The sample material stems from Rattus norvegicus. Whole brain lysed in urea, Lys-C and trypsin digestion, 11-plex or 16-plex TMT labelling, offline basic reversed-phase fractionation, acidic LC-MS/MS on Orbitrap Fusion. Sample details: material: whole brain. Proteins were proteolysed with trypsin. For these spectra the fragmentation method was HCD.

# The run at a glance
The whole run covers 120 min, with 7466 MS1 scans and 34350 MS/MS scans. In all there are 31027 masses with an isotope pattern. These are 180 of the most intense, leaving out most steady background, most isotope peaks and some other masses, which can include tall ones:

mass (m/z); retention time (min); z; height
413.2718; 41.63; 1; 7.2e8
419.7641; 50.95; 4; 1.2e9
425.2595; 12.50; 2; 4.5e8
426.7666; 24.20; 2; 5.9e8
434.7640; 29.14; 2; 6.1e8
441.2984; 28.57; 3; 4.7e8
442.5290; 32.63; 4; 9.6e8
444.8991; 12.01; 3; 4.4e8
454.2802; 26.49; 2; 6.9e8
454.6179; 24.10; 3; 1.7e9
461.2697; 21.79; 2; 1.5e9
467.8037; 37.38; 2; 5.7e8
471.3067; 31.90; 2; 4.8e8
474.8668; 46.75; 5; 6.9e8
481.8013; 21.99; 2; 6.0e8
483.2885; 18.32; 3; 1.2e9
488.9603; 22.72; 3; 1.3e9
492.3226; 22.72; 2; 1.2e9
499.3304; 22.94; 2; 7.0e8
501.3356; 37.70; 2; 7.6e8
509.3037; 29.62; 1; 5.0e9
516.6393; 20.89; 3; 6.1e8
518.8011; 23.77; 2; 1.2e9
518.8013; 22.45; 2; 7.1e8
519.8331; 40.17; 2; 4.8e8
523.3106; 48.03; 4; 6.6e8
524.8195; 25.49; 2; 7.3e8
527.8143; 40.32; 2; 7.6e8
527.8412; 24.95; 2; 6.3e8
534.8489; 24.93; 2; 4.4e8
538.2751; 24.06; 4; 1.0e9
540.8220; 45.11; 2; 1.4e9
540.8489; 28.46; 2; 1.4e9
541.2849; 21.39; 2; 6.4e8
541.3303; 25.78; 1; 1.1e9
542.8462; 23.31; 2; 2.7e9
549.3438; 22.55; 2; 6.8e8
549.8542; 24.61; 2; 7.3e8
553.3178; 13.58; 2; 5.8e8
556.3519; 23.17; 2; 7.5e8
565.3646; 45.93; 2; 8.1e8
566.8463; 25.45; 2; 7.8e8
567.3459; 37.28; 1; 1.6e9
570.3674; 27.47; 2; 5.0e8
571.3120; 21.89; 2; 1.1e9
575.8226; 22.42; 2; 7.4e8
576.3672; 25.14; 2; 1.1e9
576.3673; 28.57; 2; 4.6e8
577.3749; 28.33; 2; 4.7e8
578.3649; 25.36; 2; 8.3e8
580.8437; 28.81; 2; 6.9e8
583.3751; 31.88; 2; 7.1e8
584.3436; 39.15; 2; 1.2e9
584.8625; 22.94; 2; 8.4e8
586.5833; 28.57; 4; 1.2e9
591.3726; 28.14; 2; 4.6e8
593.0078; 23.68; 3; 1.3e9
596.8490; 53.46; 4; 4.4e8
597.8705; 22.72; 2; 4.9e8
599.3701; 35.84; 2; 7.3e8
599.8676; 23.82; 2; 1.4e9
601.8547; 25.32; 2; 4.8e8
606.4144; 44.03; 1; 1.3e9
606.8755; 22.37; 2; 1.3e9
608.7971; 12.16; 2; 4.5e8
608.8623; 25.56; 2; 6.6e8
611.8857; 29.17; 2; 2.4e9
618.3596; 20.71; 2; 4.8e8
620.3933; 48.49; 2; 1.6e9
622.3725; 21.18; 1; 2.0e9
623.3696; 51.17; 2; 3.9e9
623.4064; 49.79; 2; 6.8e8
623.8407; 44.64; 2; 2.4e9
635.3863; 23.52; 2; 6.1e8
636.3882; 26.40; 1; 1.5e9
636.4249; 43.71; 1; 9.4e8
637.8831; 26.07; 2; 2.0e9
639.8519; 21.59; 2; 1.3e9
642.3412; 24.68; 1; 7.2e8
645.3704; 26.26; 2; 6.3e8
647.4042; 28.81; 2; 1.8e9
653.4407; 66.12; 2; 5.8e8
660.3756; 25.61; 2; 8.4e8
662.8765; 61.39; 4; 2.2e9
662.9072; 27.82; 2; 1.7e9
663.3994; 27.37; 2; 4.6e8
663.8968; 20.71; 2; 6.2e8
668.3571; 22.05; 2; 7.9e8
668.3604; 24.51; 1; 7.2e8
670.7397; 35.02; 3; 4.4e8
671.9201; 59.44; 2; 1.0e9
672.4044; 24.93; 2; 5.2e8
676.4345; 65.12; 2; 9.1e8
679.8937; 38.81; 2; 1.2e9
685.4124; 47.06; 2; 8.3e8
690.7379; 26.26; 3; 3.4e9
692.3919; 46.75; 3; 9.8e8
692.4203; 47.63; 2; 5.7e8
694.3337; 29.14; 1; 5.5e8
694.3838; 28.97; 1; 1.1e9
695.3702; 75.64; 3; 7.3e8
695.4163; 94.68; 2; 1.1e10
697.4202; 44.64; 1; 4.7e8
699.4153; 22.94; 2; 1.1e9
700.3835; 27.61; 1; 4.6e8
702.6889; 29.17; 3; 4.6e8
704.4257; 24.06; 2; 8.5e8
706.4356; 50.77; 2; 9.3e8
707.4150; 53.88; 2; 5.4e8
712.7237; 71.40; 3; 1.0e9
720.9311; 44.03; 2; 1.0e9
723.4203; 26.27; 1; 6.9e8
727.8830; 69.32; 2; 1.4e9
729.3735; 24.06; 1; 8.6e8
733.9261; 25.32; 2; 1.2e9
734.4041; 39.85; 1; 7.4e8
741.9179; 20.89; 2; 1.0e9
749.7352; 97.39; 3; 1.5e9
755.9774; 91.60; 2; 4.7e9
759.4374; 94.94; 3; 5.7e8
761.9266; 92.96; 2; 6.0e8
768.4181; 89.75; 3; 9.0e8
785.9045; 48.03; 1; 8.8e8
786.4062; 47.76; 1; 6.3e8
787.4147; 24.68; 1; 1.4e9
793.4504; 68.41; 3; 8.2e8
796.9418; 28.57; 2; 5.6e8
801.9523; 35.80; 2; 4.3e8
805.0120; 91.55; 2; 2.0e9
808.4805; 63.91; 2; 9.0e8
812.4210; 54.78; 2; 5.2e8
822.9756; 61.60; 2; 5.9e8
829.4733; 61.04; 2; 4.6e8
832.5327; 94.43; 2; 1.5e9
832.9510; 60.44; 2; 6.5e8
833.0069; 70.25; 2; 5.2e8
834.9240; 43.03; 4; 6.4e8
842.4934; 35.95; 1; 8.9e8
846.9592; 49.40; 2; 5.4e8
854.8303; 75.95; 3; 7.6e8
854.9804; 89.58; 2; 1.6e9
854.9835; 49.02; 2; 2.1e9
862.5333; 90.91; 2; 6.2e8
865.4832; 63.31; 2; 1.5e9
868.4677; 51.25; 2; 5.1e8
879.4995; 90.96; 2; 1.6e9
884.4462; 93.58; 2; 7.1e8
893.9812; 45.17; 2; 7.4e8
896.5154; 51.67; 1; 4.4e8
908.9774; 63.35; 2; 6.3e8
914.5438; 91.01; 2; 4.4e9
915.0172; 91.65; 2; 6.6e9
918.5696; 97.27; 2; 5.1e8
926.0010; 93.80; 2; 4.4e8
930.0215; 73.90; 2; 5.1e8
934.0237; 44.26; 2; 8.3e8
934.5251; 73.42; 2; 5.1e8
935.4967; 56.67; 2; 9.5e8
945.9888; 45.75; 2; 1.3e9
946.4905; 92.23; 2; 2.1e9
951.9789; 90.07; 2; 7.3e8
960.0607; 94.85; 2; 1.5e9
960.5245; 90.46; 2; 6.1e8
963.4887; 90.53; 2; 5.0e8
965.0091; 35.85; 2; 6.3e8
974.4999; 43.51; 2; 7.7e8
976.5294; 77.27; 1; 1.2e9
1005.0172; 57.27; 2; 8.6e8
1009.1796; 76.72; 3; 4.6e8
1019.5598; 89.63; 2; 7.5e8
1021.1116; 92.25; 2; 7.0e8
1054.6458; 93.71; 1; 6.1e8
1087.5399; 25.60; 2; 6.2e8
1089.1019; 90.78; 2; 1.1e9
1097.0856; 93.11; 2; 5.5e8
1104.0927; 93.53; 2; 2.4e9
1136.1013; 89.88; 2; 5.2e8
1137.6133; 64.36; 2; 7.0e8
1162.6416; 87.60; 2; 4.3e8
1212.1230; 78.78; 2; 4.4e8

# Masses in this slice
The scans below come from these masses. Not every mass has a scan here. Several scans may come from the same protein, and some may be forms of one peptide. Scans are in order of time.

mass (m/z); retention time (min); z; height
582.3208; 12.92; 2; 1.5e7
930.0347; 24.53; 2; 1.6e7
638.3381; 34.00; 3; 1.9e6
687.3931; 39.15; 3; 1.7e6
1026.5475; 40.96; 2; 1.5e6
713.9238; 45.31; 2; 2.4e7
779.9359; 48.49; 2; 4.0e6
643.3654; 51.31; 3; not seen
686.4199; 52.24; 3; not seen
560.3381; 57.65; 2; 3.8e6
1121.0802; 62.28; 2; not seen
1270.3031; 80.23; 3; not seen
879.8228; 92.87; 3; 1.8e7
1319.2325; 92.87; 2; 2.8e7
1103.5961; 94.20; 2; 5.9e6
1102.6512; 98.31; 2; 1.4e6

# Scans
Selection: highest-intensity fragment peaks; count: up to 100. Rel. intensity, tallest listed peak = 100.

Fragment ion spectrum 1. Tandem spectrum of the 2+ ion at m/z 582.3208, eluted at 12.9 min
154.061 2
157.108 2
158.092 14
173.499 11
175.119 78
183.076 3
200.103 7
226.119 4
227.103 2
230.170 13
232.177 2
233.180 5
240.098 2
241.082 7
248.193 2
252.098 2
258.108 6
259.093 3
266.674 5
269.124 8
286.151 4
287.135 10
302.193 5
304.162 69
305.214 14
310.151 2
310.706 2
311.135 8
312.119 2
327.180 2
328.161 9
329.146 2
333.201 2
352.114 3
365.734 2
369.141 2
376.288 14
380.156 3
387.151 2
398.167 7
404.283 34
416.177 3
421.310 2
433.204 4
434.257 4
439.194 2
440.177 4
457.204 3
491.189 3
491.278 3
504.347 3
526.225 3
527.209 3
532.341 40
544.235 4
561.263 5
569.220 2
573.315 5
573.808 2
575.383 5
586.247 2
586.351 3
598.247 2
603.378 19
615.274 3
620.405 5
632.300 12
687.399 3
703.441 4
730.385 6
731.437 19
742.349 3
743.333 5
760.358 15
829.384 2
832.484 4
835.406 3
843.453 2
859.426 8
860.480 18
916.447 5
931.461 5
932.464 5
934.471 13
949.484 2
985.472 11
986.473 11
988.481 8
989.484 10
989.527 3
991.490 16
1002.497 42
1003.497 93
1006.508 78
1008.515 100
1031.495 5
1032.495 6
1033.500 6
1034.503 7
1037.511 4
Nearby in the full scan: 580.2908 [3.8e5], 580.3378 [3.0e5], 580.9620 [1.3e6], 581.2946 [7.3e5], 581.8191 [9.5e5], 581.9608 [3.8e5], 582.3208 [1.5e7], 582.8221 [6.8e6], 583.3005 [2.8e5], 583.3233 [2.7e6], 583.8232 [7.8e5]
Assignment: [+304.2071]-VQAQEER [99%]
From: Coronin-6 (Coro6, Q920J3)
Assigned peaks: y1 = 175.119; y2 = 304.162; b2 = 532.341; b1 = 404.283; b3 = 603.378; b4 = 731.437; b5 = 860.480; y6 = 760.358; a1 = 376.288; y1-17 = 158.092; intact tag = 305.214; y5 = 632.300; y2-17 = 287.135; int QAQ = 328.161; int AQE-18 = 311.135; y4 = 561.263; y6-17 = 743.333; a3 = 575.383; precursor-18^2 = 573.315; y2-18 = 286.151; y4-17 = 544.235; a5 = 832.484; a4 = 703.441; y3 = 433.204; b6 = 989.527; y3-17 = 416.177; int QAQE = 457.204; a2 = 504.347; y6-18 = 742.349; y5-17 = 615.274; b3-17 = 586.351; y1-18 = 157.108; int QEE-18 = 369.141; b5-17 = 843.453; int QEE = 387.151; int AQE = 329.146; precursor-17^2 = 573.808

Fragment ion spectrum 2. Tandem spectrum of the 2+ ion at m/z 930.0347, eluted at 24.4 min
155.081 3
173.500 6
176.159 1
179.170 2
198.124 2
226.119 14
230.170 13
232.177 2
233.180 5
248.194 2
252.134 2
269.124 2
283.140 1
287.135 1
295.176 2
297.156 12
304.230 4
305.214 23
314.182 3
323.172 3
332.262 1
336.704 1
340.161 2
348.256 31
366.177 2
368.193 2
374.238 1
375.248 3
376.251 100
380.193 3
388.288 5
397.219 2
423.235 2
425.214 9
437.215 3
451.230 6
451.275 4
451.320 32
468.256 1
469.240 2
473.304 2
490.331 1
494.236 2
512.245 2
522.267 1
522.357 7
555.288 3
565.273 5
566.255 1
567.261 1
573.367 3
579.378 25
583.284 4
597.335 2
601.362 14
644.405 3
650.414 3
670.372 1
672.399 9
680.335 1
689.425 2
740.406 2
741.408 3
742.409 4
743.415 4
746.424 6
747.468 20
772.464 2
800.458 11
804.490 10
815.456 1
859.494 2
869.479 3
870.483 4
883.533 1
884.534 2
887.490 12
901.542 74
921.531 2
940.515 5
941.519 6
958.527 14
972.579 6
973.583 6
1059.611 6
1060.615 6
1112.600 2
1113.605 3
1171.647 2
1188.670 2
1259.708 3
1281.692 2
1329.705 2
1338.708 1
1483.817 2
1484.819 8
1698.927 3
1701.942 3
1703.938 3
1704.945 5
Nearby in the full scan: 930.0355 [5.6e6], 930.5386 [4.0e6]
Assignment: [+304.2071]-APQAQSAPGPAGAK[+304.2071] [99%]
From: Protein bassoon (Bsn, O88778)
Assigned peaks: b1 = 376.251; y7 = 901.542; y1 = 451.320; a1 = 348.256; y3 = 579.378; intact tag = 305.214; y5 = 747.468; b3 = 601.362; b7 = 958.527; int PQ = 226.119; b6 = 887.490; int PQA = 297.156; b5 = 800.458; y6 = 804.490; b4 = 672.399; int PQAQ = 425.214; y2 = 522.357; y8 M+1 = 973.583; int PGPAGA = 451.230; y8 = 972.579; y9 M+1 = 1060.615; y9 = 1059.611; b7-18 = 940.515; y7^2 = 451.275; y13^2 = 742.409; b6-18 M+1 = 870.483; int PQAQSA = 583.284; b6-18 = 869.479; a3 = 573.367; a4 = 644.405; y4 = 650.414; int PG = 155.081; int PGPAG = 380.193; int APGP = 323.172; a5 = 772.464; int AQS-18 = 269.124; y13 = 1483.817; int PQ-28 = 198.124; a6 = 859.494; int PQAQS = 512.245; int PGP = 252.134; b2 = 473.304; b9 = 1112.600; int AQS = 287.135; int GPAG = 283.140

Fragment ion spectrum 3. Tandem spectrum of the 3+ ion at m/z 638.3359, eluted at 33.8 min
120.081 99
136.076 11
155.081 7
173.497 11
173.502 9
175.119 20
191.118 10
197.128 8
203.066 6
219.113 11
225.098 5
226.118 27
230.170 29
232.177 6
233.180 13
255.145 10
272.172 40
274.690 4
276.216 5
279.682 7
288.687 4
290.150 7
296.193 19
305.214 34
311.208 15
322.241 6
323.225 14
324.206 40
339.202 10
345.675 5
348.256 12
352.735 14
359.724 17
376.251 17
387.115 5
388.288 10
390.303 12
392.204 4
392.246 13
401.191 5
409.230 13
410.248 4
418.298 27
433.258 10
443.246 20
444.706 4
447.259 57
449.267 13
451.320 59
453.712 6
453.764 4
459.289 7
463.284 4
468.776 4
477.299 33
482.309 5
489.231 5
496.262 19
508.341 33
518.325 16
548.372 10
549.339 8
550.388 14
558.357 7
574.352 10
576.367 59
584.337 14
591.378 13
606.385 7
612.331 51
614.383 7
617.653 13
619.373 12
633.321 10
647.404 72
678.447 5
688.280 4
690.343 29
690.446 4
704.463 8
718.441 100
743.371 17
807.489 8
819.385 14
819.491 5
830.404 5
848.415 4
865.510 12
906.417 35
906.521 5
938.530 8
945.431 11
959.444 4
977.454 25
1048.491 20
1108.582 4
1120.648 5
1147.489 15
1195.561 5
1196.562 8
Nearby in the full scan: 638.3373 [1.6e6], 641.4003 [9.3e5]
Assignment: [+304.2071]-ATVAAFAASEGHSHPR [99%]
From: Protein lin-7 homolog A (Lin7a, Q9Z250) (or a close relative)
Assigned peaks: b5 = 718.441; imm F = 120.081; b4 = 647.404; b3 = 576.367; y2 = 272.172; y8 = 906.417; intact tag = 305.214; b2 = 477.299; y6 = 690.343; y9 = 977.454; y10 = 1048.491; y1 = 175.119; y4 = 496.262; b1 = 376.251; y7 = 819.385; y3 = 409.230; b6 = 865.510; a1 = 348.256; int AF = 219.113; a3 = 548.372; y5 = 633.321; y2-17 = 255.145; int AF-28 = 191.118; b3-18 = 558.357; int AAF = 290.150; b2-18 = 459.289; y8^2 = 453.712; y6^2 = 345.675; y7-18^2 = 401.191; y11 = 1195.561; int HS = 225.098; y9^2 = 489.231; y3-17 = 392.204; y8-18^2 = 444.706; y9-18 = 959.444; a5 = 690.446

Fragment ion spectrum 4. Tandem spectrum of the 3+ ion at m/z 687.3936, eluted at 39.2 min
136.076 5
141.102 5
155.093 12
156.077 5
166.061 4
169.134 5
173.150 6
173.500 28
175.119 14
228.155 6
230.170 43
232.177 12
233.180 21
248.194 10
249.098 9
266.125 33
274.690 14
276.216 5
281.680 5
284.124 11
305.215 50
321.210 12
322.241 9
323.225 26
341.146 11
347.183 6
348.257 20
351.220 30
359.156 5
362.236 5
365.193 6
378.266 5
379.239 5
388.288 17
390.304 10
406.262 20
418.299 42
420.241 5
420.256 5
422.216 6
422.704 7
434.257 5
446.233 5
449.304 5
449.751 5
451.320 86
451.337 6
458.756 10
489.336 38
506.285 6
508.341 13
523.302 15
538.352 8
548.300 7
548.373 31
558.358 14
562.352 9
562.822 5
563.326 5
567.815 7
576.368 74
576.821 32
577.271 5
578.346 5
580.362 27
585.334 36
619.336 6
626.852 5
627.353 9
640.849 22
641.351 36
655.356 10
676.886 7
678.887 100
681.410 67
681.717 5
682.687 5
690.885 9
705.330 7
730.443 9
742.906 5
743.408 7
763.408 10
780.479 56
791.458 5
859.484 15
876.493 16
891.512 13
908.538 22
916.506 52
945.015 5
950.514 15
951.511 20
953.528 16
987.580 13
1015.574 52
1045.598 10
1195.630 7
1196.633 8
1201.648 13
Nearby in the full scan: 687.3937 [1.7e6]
Assignment: [+304.2071]-LASPGEGVHQVTEK[+304.2071] [99%]
From: Human immunodeficiency virus type I enhancer-binding protein 2 homolog (Hivep2, Q00900)
Assigned peaks: y1 = 451.320; b3 = 576.368; y3 = 681.410; y4 = 780.479; b7 = 916.506; b8 = 1015.574; intact tag = 305.215; b1 = 418.299; b2 = 489.336; int HQ = 266.125; b9^2 = 576.821; a3 = 548.373; y2 = 580.362; b10^2 = 640.849; y5 = 908.538; y6^2 = 523.302; b6 = 859.484; b3-18 = 558.358; y5-17 = 891.512; a8 = 987.580; int PGEG = 341.146; int PGE = 284.124; a1 = 390.304; y6 = 1045.598; y2-18 = 562.352; b5 = 730.443; y13^3 = 548.300; b9-18^2 = 567.815; y11^2 M+1 = 743.408; int VHQ = 365.193; int GVHQ = 422.216; precursor-17^3 = 681.717; int PGEGVH = 577.271; y2-18^2 = 281.680; y11^2 = 742.906

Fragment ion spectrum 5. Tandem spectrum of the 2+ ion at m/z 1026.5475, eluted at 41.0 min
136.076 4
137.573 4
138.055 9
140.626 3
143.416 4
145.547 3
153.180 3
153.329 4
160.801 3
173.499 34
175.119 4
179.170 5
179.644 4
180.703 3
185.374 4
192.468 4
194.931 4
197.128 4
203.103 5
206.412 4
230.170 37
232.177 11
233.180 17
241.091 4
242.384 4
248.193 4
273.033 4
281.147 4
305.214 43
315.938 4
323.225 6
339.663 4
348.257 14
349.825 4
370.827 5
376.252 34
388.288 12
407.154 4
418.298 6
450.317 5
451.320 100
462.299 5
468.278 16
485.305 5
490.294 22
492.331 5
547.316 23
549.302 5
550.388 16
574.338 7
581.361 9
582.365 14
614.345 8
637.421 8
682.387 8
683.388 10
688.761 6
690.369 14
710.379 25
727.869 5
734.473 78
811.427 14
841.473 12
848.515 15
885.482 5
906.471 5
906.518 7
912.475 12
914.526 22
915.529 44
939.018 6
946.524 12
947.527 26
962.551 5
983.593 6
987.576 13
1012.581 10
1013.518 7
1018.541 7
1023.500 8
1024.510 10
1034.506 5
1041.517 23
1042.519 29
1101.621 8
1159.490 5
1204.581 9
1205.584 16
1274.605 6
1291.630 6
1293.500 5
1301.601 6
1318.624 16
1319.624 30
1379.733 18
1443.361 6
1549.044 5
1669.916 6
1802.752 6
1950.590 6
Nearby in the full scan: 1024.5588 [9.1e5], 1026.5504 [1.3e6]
Assignment: [+304.2071]-ANGYTTEYNPSVK[+304.2071] [99%]
From: RCG21092 (rCG_21092, A6KDI1)
Assigned peaks: y1 = 451.320; y4 = 734.473; intact tag = 305.214; b1 = 376.252; b7 M+1 = 1042.519; b4 = 710.379; b7 = 1041.517; b3 = 547.316; b2 = 490.294; b9 = 1318.624; y2 = 550.388; y5 = 848.515; a1 = 348.257; b5 = 811.427; b6 = 912.475; b7-18 M+1 = 1024.510; b8 = 1204.581; y3 = 637.421; b7-18 = 1023.500; a4 = 682.387; a7 = 1013.518; b9-17 = 1301.601; a2 = 462.299; int EYN = 407.154; imm Y = 136.076

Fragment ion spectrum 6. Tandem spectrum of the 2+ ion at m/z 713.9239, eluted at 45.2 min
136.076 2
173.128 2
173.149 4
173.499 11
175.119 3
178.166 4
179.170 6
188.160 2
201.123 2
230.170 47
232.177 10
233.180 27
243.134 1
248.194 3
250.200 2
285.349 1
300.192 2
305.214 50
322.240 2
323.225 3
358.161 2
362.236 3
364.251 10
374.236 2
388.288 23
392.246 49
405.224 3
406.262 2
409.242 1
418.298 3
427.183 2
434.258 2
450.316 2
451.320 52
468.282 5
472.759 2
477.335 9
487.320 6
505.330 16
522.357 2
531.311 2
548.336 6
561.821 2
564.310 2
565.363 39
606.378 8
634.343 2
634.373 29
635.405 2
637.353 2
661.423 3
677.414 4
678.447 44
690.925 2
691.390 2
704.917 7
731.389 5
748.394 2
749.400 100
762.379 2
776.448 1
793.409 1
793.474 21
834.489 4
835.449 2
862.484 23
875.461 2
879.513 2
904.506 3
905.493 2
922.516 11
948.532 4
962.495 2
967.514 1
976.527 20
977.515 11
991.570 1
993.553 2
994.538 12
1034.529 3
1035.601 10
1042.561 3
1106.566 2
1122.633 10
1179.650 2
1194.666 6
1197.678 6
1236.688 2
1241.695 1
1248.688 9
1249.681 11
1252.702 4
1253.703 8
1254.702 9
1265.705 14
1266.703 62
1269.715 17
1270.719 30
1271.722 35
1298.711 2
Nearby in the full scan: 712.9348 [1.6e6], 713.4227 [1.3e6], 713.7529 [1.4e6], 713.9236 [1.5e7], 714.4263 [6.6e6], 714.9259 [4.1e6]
Assignment: [+304.2071]-SLEDLNK[+304.2071] [99%]
From: Apolipoprotein A-IV (Apoa4, P02651)
Assigned peaks: b4 = 749.400; y1 = 451.320; intact tag = 305.214; b1 = 392.246; y3 = 678.447; y2 = 565.363; b3 = 634.373; b5 = 862.484; y4 = 793.474; b6 = 976.527; b2 = 505.330; y5 = 922.516; y6 = 1035.601; a1 = 364.251; a2 = 477.335; a3 = 606.378; precursor-18^2 = 704.917; b2-18 = 487.320; y2-17 = 548.336; b4-18 = 731.389; a5 = 834.489; a6 = 948.532; y3-17 = 661.423; y5-18 = 904.506; y5-17 = 905.493; int LED = 358.161; y4-17 = 776.448; int LE = 243.134

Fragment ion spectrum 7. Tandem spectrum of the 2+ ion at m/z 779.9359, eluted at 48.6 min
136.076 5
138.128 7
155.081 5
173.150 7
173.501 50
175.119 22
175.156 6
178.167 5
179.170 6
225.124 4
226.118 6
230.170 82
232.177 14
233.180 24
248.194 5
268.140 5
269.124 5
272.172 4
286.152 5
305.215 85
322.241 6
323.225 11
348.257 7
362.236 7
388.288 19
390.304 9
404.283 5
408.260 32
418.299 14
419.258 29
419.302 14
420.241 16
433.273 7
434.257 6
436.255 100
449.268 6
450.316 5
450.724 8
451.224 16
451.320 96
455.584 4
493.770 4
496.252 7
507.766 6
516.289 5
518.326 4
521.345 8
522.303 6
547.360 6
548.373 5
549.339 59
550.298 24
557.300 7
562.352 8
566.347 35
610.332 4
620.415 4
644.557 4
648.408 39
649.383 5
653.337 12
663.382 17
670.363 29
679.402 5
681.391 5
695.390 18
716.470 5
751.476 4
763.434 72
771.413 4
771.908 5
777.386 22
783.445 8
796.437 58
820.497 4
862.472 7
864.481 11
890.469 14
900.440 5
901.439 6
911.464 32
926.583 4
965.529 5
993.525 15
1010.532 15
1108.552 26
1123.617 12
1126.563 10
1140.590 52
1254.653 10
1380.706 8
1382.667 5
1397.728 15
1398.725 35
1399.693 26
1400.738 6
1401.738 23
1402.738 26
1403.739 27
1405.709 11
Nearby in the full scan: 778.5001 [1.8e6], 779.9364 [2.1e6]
Assignment: [+304.2071]-MLVDTEDK[+304.2071] [99%]
From: CAP-Gly domain-containing linker protein 1 (Clip1, Q9JK25)
Assigned peaks: b1 = 436.255; y1 = 451.320; intact tag = 305.215; b4 = 763.434; b2 = 549.339; y4 = 796.437; b3 = 648.408; y2 = 566.347; a1 = 408.260; y5 = 911.464; b7 = 1108.552; y3 = 695.390; b6 = 993.525; y6 = 1010.532; y7 = 1123.617; b5 = 864.481; a2 = 521.345; a6 = 965.529; a3 = 620.415

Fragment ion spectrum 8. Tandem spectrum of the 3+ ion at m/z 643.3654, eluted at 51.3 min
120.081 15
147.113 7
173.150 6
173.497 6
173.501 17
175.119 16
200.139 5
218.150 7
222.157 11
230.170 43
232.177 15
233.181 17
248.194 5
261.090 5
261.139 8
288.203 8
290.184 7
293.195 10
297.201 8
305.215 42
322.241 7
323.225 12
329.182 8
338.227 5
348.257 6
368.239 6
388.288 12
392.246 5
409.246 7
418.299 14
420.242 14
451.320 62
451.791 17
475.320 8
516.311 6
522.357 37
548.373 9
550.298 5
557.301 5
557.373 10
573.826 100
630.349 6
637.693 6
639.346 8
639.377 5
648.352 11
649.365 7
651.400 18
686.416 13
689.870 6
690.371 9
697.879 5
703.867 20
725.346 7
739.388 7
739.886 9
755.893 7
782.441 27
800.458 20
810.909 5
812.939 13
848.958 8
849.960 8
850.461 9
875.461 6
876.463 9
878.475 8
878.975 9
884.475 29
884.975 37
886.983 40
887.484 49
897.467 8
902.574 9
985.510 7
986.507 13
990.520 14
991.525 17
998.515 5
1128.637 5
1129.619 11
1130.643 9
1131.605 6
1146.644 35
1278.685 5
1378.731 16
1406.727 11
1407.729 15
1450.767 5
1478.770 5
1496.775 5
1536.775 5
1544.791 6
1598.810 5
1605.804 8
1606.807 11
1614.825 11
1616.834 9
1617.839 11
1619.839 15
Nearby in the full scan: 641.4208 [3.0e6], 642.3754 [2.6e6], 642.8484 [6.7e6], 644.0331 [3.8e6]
Assignment: [+304.2071]-LRENLTDMEAK[+304.2071] [99%]
From: CAP-Gly domain-containing linker protein 1 (Clip1, Q9JK25)
Assigned peaks: b7^2 = 573.826; y1 = 451.320; intact tag = 305.215; y2 = 522.357; b7 = 1146.644; y4 = 782.441; b4-17 = 800.458; b9^2 = 703.867; y3 = 651.400; a9 = 1378.731; b9 M+1 = 1407.729; b1 = 418.299; b3-17 = 686.416; b7-17 = 1129.619; b9 = 1406.727; b2-17 = 557.373; b10^2 M+1 = 739.886; y5 = 897.467; int NLT = 329.182; b8^2 = 639.346; b10^2 = 739.388; y10^2 = 755.893; b4^2 = 409.246; precursor-17^3 = 637.693; b6^2 = 516.311; y6 = 998.515; b7-18 = 1128.637

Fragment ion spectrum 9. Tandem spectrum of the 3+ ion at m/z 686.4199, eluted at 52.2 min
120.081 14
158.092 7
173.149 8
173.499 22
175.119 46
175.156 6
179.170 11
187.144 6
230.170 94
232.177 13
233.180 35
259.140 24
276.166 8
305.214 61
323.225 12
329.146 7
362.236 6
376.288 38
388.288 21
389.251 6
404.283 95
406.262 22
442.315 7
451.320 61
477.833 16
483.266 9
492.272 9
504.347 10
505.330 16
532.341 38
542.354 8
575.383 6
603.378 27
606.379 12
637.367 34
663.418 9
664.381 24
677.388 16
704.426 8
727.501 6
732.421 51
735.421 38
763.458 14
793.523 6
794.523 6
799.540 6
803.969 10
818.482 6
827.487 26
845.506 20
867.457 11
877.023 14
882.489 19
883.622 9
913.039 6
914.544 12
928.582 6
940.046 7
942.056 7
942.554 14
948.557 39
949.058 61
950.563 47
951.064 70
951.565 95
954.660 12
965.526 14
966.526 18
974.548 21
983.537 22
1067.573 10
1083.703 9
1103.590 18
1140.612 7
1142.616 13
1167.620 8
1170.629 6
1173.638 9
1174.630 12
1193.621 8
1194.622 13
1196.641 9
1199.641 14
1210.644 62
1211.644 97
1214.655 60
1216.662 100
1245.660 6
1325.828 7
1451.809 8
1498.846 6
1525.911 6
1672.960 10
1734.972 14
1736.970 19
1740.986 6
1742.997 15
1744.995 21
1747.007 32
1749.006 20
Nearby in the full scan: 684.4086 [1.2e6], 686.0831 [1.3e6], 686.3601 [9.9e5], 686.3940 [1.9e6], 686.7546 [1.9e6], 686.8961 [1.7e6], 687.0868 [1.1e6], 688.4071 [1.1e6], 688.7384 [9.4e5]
Assignment: [+304.2071]-VQAELEEAK[+304.2071]K[+304.2071] [99%]
From: Lamin B2 (Lmnb2, A0ABK0L756)
Assigned peaks: b1 = 404.283; y1 = 451.320; intact tag = 305.214; b4 = 732.421; b2 = 532.341; a1 = 376.288; b3 = 603.378; y9^2 = 827.487; b6 = 974.548; b5 = 845.506; b7 = 1103.590; y3^2 = 477.833; y8^2 = 763.458; y3 = 954.660; b8 = 1174.630; b9^2 = 803.969; a2 = 504.347; y6^2 = 663.418; y2 = 883.622; y4 = 1083.703; y4^2 = 542.354; a4 = 704.426; int QAE = 329.146; y2^2 = 442.315; y6 = 1325.828; a3 = 575.383; y8 = 1525.911; y9-18^2 = 818.482

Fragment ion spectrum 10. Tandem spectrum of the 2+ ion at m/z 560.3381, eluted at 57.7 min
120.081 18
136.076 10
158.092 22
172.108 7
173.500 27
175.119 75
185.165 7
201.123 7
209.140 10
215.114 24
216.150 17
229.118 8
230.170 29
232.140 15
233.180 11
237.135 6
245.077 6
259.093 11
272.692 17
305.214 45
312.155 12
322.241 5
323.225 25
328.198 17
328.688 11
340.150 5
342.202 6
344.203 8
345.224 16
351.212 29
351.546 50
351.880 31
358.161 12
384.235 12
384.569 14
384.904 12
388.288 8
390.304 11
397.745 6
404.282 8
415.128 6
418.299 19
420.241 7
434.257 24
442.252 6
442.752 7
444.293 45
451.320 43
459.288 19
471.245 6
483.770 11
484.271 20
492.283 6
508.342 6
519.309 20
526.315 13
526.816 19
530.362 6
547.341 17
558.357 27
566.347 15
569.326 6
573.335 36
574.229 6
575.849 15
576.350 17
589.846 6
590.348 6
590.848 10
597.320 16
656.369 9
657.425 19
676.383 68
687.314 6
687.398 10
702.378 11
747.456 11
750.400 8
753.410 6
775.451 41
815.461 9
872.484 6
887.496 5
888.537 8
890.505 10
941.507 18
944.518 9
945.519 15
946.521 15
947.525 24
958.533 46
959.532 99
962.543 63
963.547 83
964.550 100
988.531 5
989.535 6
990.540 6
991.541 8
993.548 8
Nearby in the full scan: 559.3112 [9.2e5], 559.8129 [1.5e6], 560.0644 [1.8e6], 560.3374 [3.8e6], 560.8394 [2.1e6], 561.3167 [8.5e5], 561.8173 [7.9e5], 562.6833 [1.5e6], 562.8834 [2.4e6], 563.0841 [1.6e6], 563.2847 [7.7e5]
Assignment: [+304.2071]-LEEVLGR [99%]
From: Myomegalin (Pde4dip, Q9WUJ3)
Assigned peaks: y1 = 175.119; b3 = 676.383; y4 = 444.293; intact tag = 305.214; b4 = 775.451; y5 = 573.335; y2-17 = 215.114; y1-17 = 158.092; b1 = 418.299; y3-17 = 328.198; b2 = 547.341; y3 = 345.224; y2 = 232.140; int EEV = 358.161; a1 = 390.304; y6 = 702.378; a4 = 747.456; b5 = 888.537; int EEVL = 471.245; int EVL = 342.202; int EEV-18 = 340.150

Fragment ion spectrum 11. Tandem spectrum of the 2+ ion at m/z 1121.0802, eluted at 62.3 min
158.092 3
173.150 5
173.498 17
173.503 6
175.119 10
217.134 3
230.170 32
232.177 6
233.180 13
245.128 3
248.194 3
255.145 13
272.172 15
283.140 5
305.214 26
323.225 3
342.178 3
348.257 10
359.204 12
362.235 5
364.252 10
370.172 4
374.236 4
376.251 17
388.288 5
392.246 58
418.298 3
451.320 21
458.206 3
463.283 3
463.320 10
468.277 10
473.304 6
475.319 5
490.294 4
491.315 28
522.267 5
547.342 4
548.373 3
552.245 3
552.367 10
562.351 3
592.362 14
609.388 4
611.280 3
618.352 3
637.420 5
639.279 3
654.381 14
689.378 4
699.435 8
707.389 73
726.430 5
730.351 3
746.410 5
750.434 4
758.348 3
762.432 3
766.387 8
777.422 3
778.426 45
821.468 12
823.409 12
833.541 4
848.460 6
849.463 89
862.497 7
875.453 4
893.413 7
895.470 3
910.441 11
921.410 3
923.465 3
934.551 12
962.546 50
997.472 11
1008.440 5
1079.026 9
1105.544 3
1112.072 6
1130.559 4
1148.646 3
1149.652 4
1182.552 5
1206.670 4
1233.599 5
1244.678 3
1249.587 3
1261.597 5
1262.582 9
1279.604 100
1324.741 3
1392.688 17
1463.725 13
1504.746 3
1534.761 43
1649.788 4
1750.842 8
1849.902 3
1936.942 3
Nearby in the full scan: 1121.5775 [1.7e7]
Assignment: [+304.2071]-SVTDAALPGQSSGPFYSPR [99%]
From: Protein bassoon (Bsn, O88778)
Assigned peaks: y12 = 1279.604; b6 = 849.463; b4 = 707.389; b1 = 392.246; b7 = 962.546; b5 = 778.426; y15 = 1534.761; b2 = 491.315; intact tag = 305.214; y13 = 1392.688; y2 = 272.172; b3 = 592.362; y2-17 = 255.145; y14 = 1463.725; a7 = 934.551; y7 = 823.409; a6 = 821.468; y3 = 359.204; y9 = 997.472; y8 = 910.441; a2 = 463.320; y1 = 175.119; a1 = 364.252; y12-17 = 1262.582; y17 = 1750.842; y6 = 766.387; y8-17 = 893.413; b2-18 = 473.304; precursor-18^2 = 1112.072; y11 = 1182.552; y4 = 522.267; int PGQ = 283.140; y12-18 = 1261.597; y16 = 1649.788; a5 = 750.434; int PGQS = 370.172; b4-18 = 689.378; y3-17 = 342.178; y18 = 1849.902; int PF-28 = 217.134; b10 = 1244.678; y1-17 = 158.092; int PF = 245.128
Probably mixed in: [+304.2071]-ANQQETEQFYFTK[+304.2071], 2+, precursor 1121.59. Ions: y1 = 451.320; b2 = 490.294; y2 = 552.367; b3 = 618.352; y3 = 699.435; b4 = 746.410; y4 = 862.497; b5 = 875.453; b7 = 1105.544; b8 = 1233.599

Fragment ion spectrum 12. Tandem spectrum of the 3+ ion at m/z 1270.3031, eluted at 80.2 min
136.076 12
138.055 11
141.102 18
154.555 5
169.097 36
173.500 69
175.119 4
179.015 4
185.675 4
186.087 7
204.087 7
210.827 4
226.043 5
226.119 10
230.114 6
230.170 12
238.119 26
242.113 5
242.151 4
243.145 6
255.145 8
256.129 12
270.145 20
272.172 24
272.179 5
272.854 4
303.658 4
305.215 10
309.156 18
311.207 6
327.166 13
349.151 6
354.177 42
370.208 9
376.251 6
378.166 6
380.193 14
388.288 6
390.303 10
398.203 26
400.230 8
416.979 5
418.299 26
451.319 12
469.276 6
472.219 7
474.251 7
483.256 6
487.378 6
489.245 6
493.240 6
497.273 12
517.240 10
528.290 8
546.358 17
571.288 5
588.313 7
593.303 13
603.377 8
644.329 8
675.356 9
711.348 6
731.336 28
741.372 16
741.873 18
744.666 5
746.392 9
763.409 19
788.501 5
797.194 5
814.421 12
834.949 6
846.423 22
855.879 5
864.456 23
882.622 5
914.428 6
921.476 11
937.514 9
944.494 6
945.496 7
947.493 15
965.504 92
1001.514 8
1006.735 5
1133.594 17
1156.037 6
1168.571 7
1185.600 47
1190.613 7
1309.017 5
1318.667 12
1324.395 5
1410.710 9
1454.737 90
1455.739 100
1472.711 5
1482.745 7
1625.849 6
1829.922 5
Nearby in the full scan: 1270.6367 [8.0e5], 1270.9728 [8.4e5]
Assignment: [+304.2071]-LQGC[+57.0215]TTPAGQYVDYPASAAVPATPSGPTAFQQPR [99%]
From: Protein bassoon (Bsn, O88778)
Assigned peaks: y14 M+1 = 1455.739; b6 = 965.504; y14 = 1454.737; y11 = 1185.600; int QQP = 354.177; int PASAA = 398.203; int PAS-18 = 238.119; b1 = 418.299; y2 = 272.172; b5 = 864.456; int TPA = 270.145; b4 = 763.409; b8 = 1133.594; b2 = 546.358; b6-18 = 947.493; int TPAG = 327.166; y11^2 = 593.303; int PASAAV = 497.273; b10 = 1318.667; imm Y = 136.076; int PAS = 256.129; int PAGQY = 517.240; a1 = 390.303; int PAG = 226.119; intact tag = 305.215; y5 = 675.356; y6 = 746.392; a6 = 937.514; b3 = 603.377; y3 = 400.230; y9 = 1001.514; y2-17 = 255.145; y4 = 528.290; y11-17 = 1168.571; b9 = 1190.613; y8 M+1 = 945.496; int ASA = 230.114; int YVD = 378.166; y8 = 944.494; int GQY = 349.151; int PSG = 242.113; y1 = 175.119; int AAV = 242.151

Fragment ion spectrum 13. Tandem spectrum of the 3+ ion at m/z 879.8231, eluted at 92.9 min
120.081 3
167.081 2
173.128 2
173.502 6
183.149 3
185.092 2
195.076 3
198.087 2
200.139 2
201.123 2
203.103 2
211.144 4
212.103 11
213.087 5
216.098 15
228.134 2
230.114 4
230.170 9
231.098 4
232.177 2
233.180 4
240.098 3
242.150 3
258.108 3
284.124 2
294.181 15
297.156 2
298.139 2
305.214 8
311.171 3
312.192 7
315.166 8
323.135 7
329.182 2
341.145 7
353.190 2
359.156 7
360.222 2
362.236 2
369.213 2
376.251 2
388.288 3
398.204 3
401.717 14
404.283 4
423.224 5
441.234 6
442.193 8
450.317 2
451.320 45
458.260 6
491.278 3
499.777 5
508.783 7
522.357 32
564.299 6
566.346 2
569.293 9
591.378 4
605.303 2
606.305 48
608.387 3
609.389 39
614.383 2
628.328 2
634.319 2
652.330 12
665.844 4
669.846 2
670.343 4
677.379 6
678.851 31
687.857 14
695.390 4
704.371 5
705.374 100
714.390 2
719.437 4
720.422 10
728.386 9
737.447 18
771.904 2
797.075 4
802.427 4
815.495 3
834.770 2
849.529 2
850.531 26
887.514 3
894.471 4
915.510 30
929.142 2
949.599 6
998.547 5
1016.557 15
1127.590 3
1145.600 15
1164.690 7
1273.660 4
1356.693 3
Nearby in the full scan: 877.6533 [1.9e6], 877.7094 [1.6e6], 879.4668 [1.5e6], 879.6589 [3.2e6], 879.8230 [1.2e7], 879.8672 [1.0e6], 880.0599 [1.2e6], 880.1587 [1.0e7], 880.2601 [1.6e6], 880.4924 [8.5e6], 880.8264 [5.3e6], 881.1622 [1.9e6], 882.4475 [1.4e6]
Assignment: [+304.2071]-GEDVPLTEQTVSQVLQSAK[+304.2071] [99%]
From: Coatomer subunit zeta (Copz1, A6KD05)
Assigned peaks: b4 = 705.374; b3 = 606.305; y1 = 451.320; y3 = 609.389; y2 = 522.357; b6 = 915.510; y5 = 850.531; y4 = 737.447; b8 = 1145.600; b7 = 1016.557; int SQ = 216.098; int PLT-18 = 294.181; int QT-18 = 212.103; y4-17 = 720.422; int PLTEQ = 569.293; intact tag = 305.214; int VSQ = 315.166; int TEQ-18 = 341.145; int TEQ = 359.156; int PLT = 312.192; y8 = 1164.690; y6 = 949.599; a4 = 677.379; int PLTE = 441.234; b7-18 = 998.547; int TE-18 = 213.087; b5 = 802.427; y4-18 = 719.437; int TE = 231.098; int PL = 211.144; b9 = 1273.660; int PLTEQT = 670.343; y3-18 = 591.378; int QT = 230.114; b2 = 491.278; b8-18 = 1127.590; b10-18 = 1356.693; int EQ-18 = 240.098; a6 = 887.514; int QTV-18 = 311.171; int PL-28 = 183.149; int EQ = 258.108; int LQ = 242.150; y4-18^2 = 360.222; int QV-28 = 200.139; int TV-28 = 173.128; int TV = 201.123; int QTV = 329.182; int TE-28 = 203.103; int VSQ-18 = 297.156; int QV = 228.134; b1 = 362.236; int SQ-18 = 198.087

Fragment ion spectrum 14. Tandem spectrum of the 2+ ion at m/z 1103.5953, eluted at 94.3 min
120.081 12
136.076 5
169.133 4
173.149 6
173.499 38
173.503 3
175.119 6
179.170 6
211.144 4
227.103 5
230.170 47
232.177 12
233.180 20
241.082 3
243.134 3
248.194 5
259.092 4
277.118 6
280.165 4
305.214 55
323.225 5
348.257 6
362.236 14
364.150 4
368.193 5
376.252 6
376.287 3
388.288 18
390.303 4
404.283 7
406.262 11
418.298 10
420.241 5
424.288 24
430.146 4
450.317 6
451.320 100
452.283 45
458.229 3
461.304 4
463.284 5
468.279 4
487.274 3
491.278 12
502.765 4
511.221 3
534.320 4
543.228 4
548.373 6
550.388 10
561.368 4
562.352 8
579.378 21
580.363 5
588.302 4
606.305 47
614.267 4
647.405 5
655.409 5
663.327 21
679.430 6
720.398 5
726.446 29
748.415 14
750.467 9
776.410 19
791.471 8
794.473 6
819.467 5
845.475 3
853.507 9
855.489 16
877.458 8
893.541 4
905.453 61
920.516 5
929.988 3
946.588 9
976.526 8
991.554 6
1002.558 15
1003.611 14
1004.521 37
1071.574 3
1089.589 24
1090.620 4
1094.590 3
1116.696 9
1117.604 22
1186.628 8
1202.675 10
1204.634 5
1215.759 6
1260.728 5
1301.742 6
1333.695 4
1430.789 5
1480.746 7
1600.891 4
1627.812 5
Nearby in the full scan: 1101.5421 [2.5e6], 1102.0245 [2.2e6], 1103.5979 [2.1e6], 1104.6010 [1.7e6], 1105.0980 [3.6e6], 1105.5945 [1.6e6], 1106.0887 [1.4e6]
Assignment: [+304.2071]-GEDGLEVLSFEFQK[+304.2071] [99%]
From: Endoplasmic reticulum transmembrane helix translocase (Atp13a1, A6KAB6)
Assigned peaks: y1 = 451.320; b6 = 905.453; intact tag = 305.214; b3 = 606.305; b7 = 1004.521; y3 = 726.446; y6 = 1089.589; b8 = 1117.604; y2 = 579.378; b4 = 663.327; b5 = 776.410; y4 = 855.489; y5 = 1002.558; b1 = 362.236; a5 = 748.415; imm F = 120.081; b2 = 491.278; y7 = 1202.675; a6 = 877.458; b9-18 = 1186.628; y2-17 = 562.352; a7 = 976.526; b11 = 1480.746; int FE = 277.118; y8 = 1301.742; b9 = 1204.634; y9 = 1430.789; b12 = 1627.812; a2 = 463.284; int SFE = 364.150; y2-18 = 561.368; b10-18 = 1333.695; y11 = 1600.891; int LE = 243.134; int SFEF = 511.221; y6-18 = 1071.574; precursor-18^2 = 1094.590

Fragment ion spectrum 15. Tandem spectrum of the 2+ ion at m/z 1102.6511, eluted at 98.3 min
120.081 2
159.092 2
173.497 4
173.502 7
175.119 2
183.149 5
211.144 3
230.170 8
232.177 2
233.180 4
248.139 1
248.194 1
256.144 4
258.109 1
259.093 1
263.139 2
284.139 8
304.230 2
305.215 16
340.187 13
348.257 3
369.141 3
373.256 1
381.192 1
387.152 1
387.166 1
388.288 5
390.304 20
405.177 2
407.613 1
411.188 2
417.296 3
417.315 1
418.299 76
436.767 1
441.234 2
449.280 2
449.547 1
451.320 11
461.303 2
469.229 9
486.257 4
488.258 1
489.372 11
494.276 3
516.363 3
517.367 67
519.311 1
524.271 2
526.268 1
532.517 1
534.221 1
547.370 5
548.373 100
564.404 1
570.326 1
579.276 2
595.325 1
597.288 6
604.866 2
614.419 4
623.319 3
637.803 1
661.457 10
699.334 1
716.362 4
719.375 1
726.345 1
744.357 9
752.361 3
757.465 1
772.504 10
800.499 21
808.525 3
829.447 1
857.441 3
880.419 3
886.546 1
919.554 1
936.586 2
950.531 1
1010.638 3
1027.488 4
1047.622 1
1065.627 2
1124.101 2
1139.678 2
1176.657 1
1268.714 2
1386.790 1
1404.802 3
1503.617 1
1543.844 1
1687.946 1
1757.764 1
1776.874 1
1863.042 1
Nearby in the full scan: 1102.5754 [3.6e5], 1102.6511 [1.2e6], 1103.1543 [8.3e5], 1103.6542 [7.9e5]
Assignment: [+304.2071]-LVPWPLEEQFIPK[+304.2071] [99%]
From: WD repeat and SOCS box-containing protein 2 (Wsb2, A6J1N7)
Assigned peaks: y2 = 548.373; b1 = 418.299; b2 = 517.367; b4 = 800.499; a1 = 390.304; intact tag = 305.215; int PLE = 340.187; y1 = 451.320; a2 = 489.372; a4 = 772.504; y3 = 661.457; int PLEEQF = 744.357; int PLEE = 469.229; int PW = 284.139; int PLEEQ = 597.288; int PL-28 = 183.149; b3 = 614.419; int PW-28 = 256.144; y4 = 808.525; int PL = 211.144; int PWPLEE = 752.361; int PWPLE = 623.319; b6 = 1010.638; int EEQ-18 = 369.141; y9 = 1404.802; int PWPL = 494.276; y6 = 1065.627; y5 = 936.586; imm W = 159.092; int EQF = 405.177; b7 = 1139.678; imm F = 120.081; b8 = 1268.714; int EQF-18 = 387.166; int PWP = 381.192; b10 = 1543.844; int EQ = 258.109; int EEQ = 387.152; y11 = 1687.946; y9-18 = 1386.790; y6-18 = 1047.622; int EE = 259.093; y7-18 = 1176.657; y5-17 = 919.554; int EEQF = 534.221; int WPLE = 526.268

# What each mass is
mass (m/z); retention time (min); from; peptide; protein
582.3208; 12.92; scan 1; [+304.2071]-VQAQEER; Coro6
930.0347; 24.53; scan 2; [+304.2071]-APQAQSAPGPAGAK[+304.2071]; Bsn
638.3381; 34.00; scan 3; [+304.2071]-ATVAAFAASEGHSHPR; Lin7a (or a close relative)
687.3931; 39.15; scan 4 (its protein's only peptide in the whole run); [+304.2071]-LASPGEGVHQVTEK[+304.2071]; Hivep2 (rests on one peptide)
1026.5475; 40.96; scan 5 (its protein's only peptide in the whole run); [+304.2071]-ANGYTTEYNPSVK[+304.2071]; RCG21092 (A6KDI1) (rests on one peptide)
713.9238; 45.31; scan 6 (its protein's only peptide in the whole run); [+304.2071]-SLEDLNK[+304.2071]; Apoa4 (rests on one peptide)
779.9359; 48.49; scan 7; [+304.2071]-MLVDTEDK[+304.2071]; Clip1
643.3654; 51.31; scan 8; [+304.2071]-LRENLTDMEAK[+304.2071]; Clip1
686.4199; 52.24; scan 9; [+304.2071]-VQAELEEAK[+304.2071]K[+304.2071]; Lmnb2
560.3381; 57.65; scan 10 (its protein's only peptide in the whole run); [+304.2071]-LEEVLGR; Pde4dip (rests on one peptide)
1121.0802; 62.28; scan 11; [+304.2071]-SVTDAALPGQSSGPFYSPR; Bsn
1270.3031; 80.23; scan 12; [+304.2071]-LQGC[+57.0215]TTPAGQYVDYPASAAVPATPSGPTAFQQPR; Bsn
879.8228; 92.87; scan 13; [+304.2071]-GEDVPLTEQTVSQVLQSAK[+304.2071]; Copz1
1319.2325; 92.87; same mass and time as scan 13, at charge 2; [+304.2071]-GEDVPLTEQTVSQVLQSAK[+304.2071]; Copz1
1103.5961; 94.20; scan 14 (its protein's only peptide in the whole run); [+304.2071]-GEDGLEVLSFEFQK[+304.2071]; Atp13a1 (rests on one peptide)
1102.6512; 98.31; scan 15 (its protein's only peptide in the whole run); [+304.2071]-LVPWPLEEQFIPK[+304.2071]; Wsb2 (rests on one peptide)

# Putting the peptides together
- Scans 2, 11 and 12: 3 peptides of Protein bassoon (Bsn, O88778). These scans cover residues 1920-1938, 3016-3049 and 3871-3884 of its 3938 residues.
- Scans 7 and 8: 2 peptides of CAP-Gly domain-containing linker protein 1 (Clip1, Q9JK25). These scans cover residues 771-781 and 923-930 of its 1320 residues.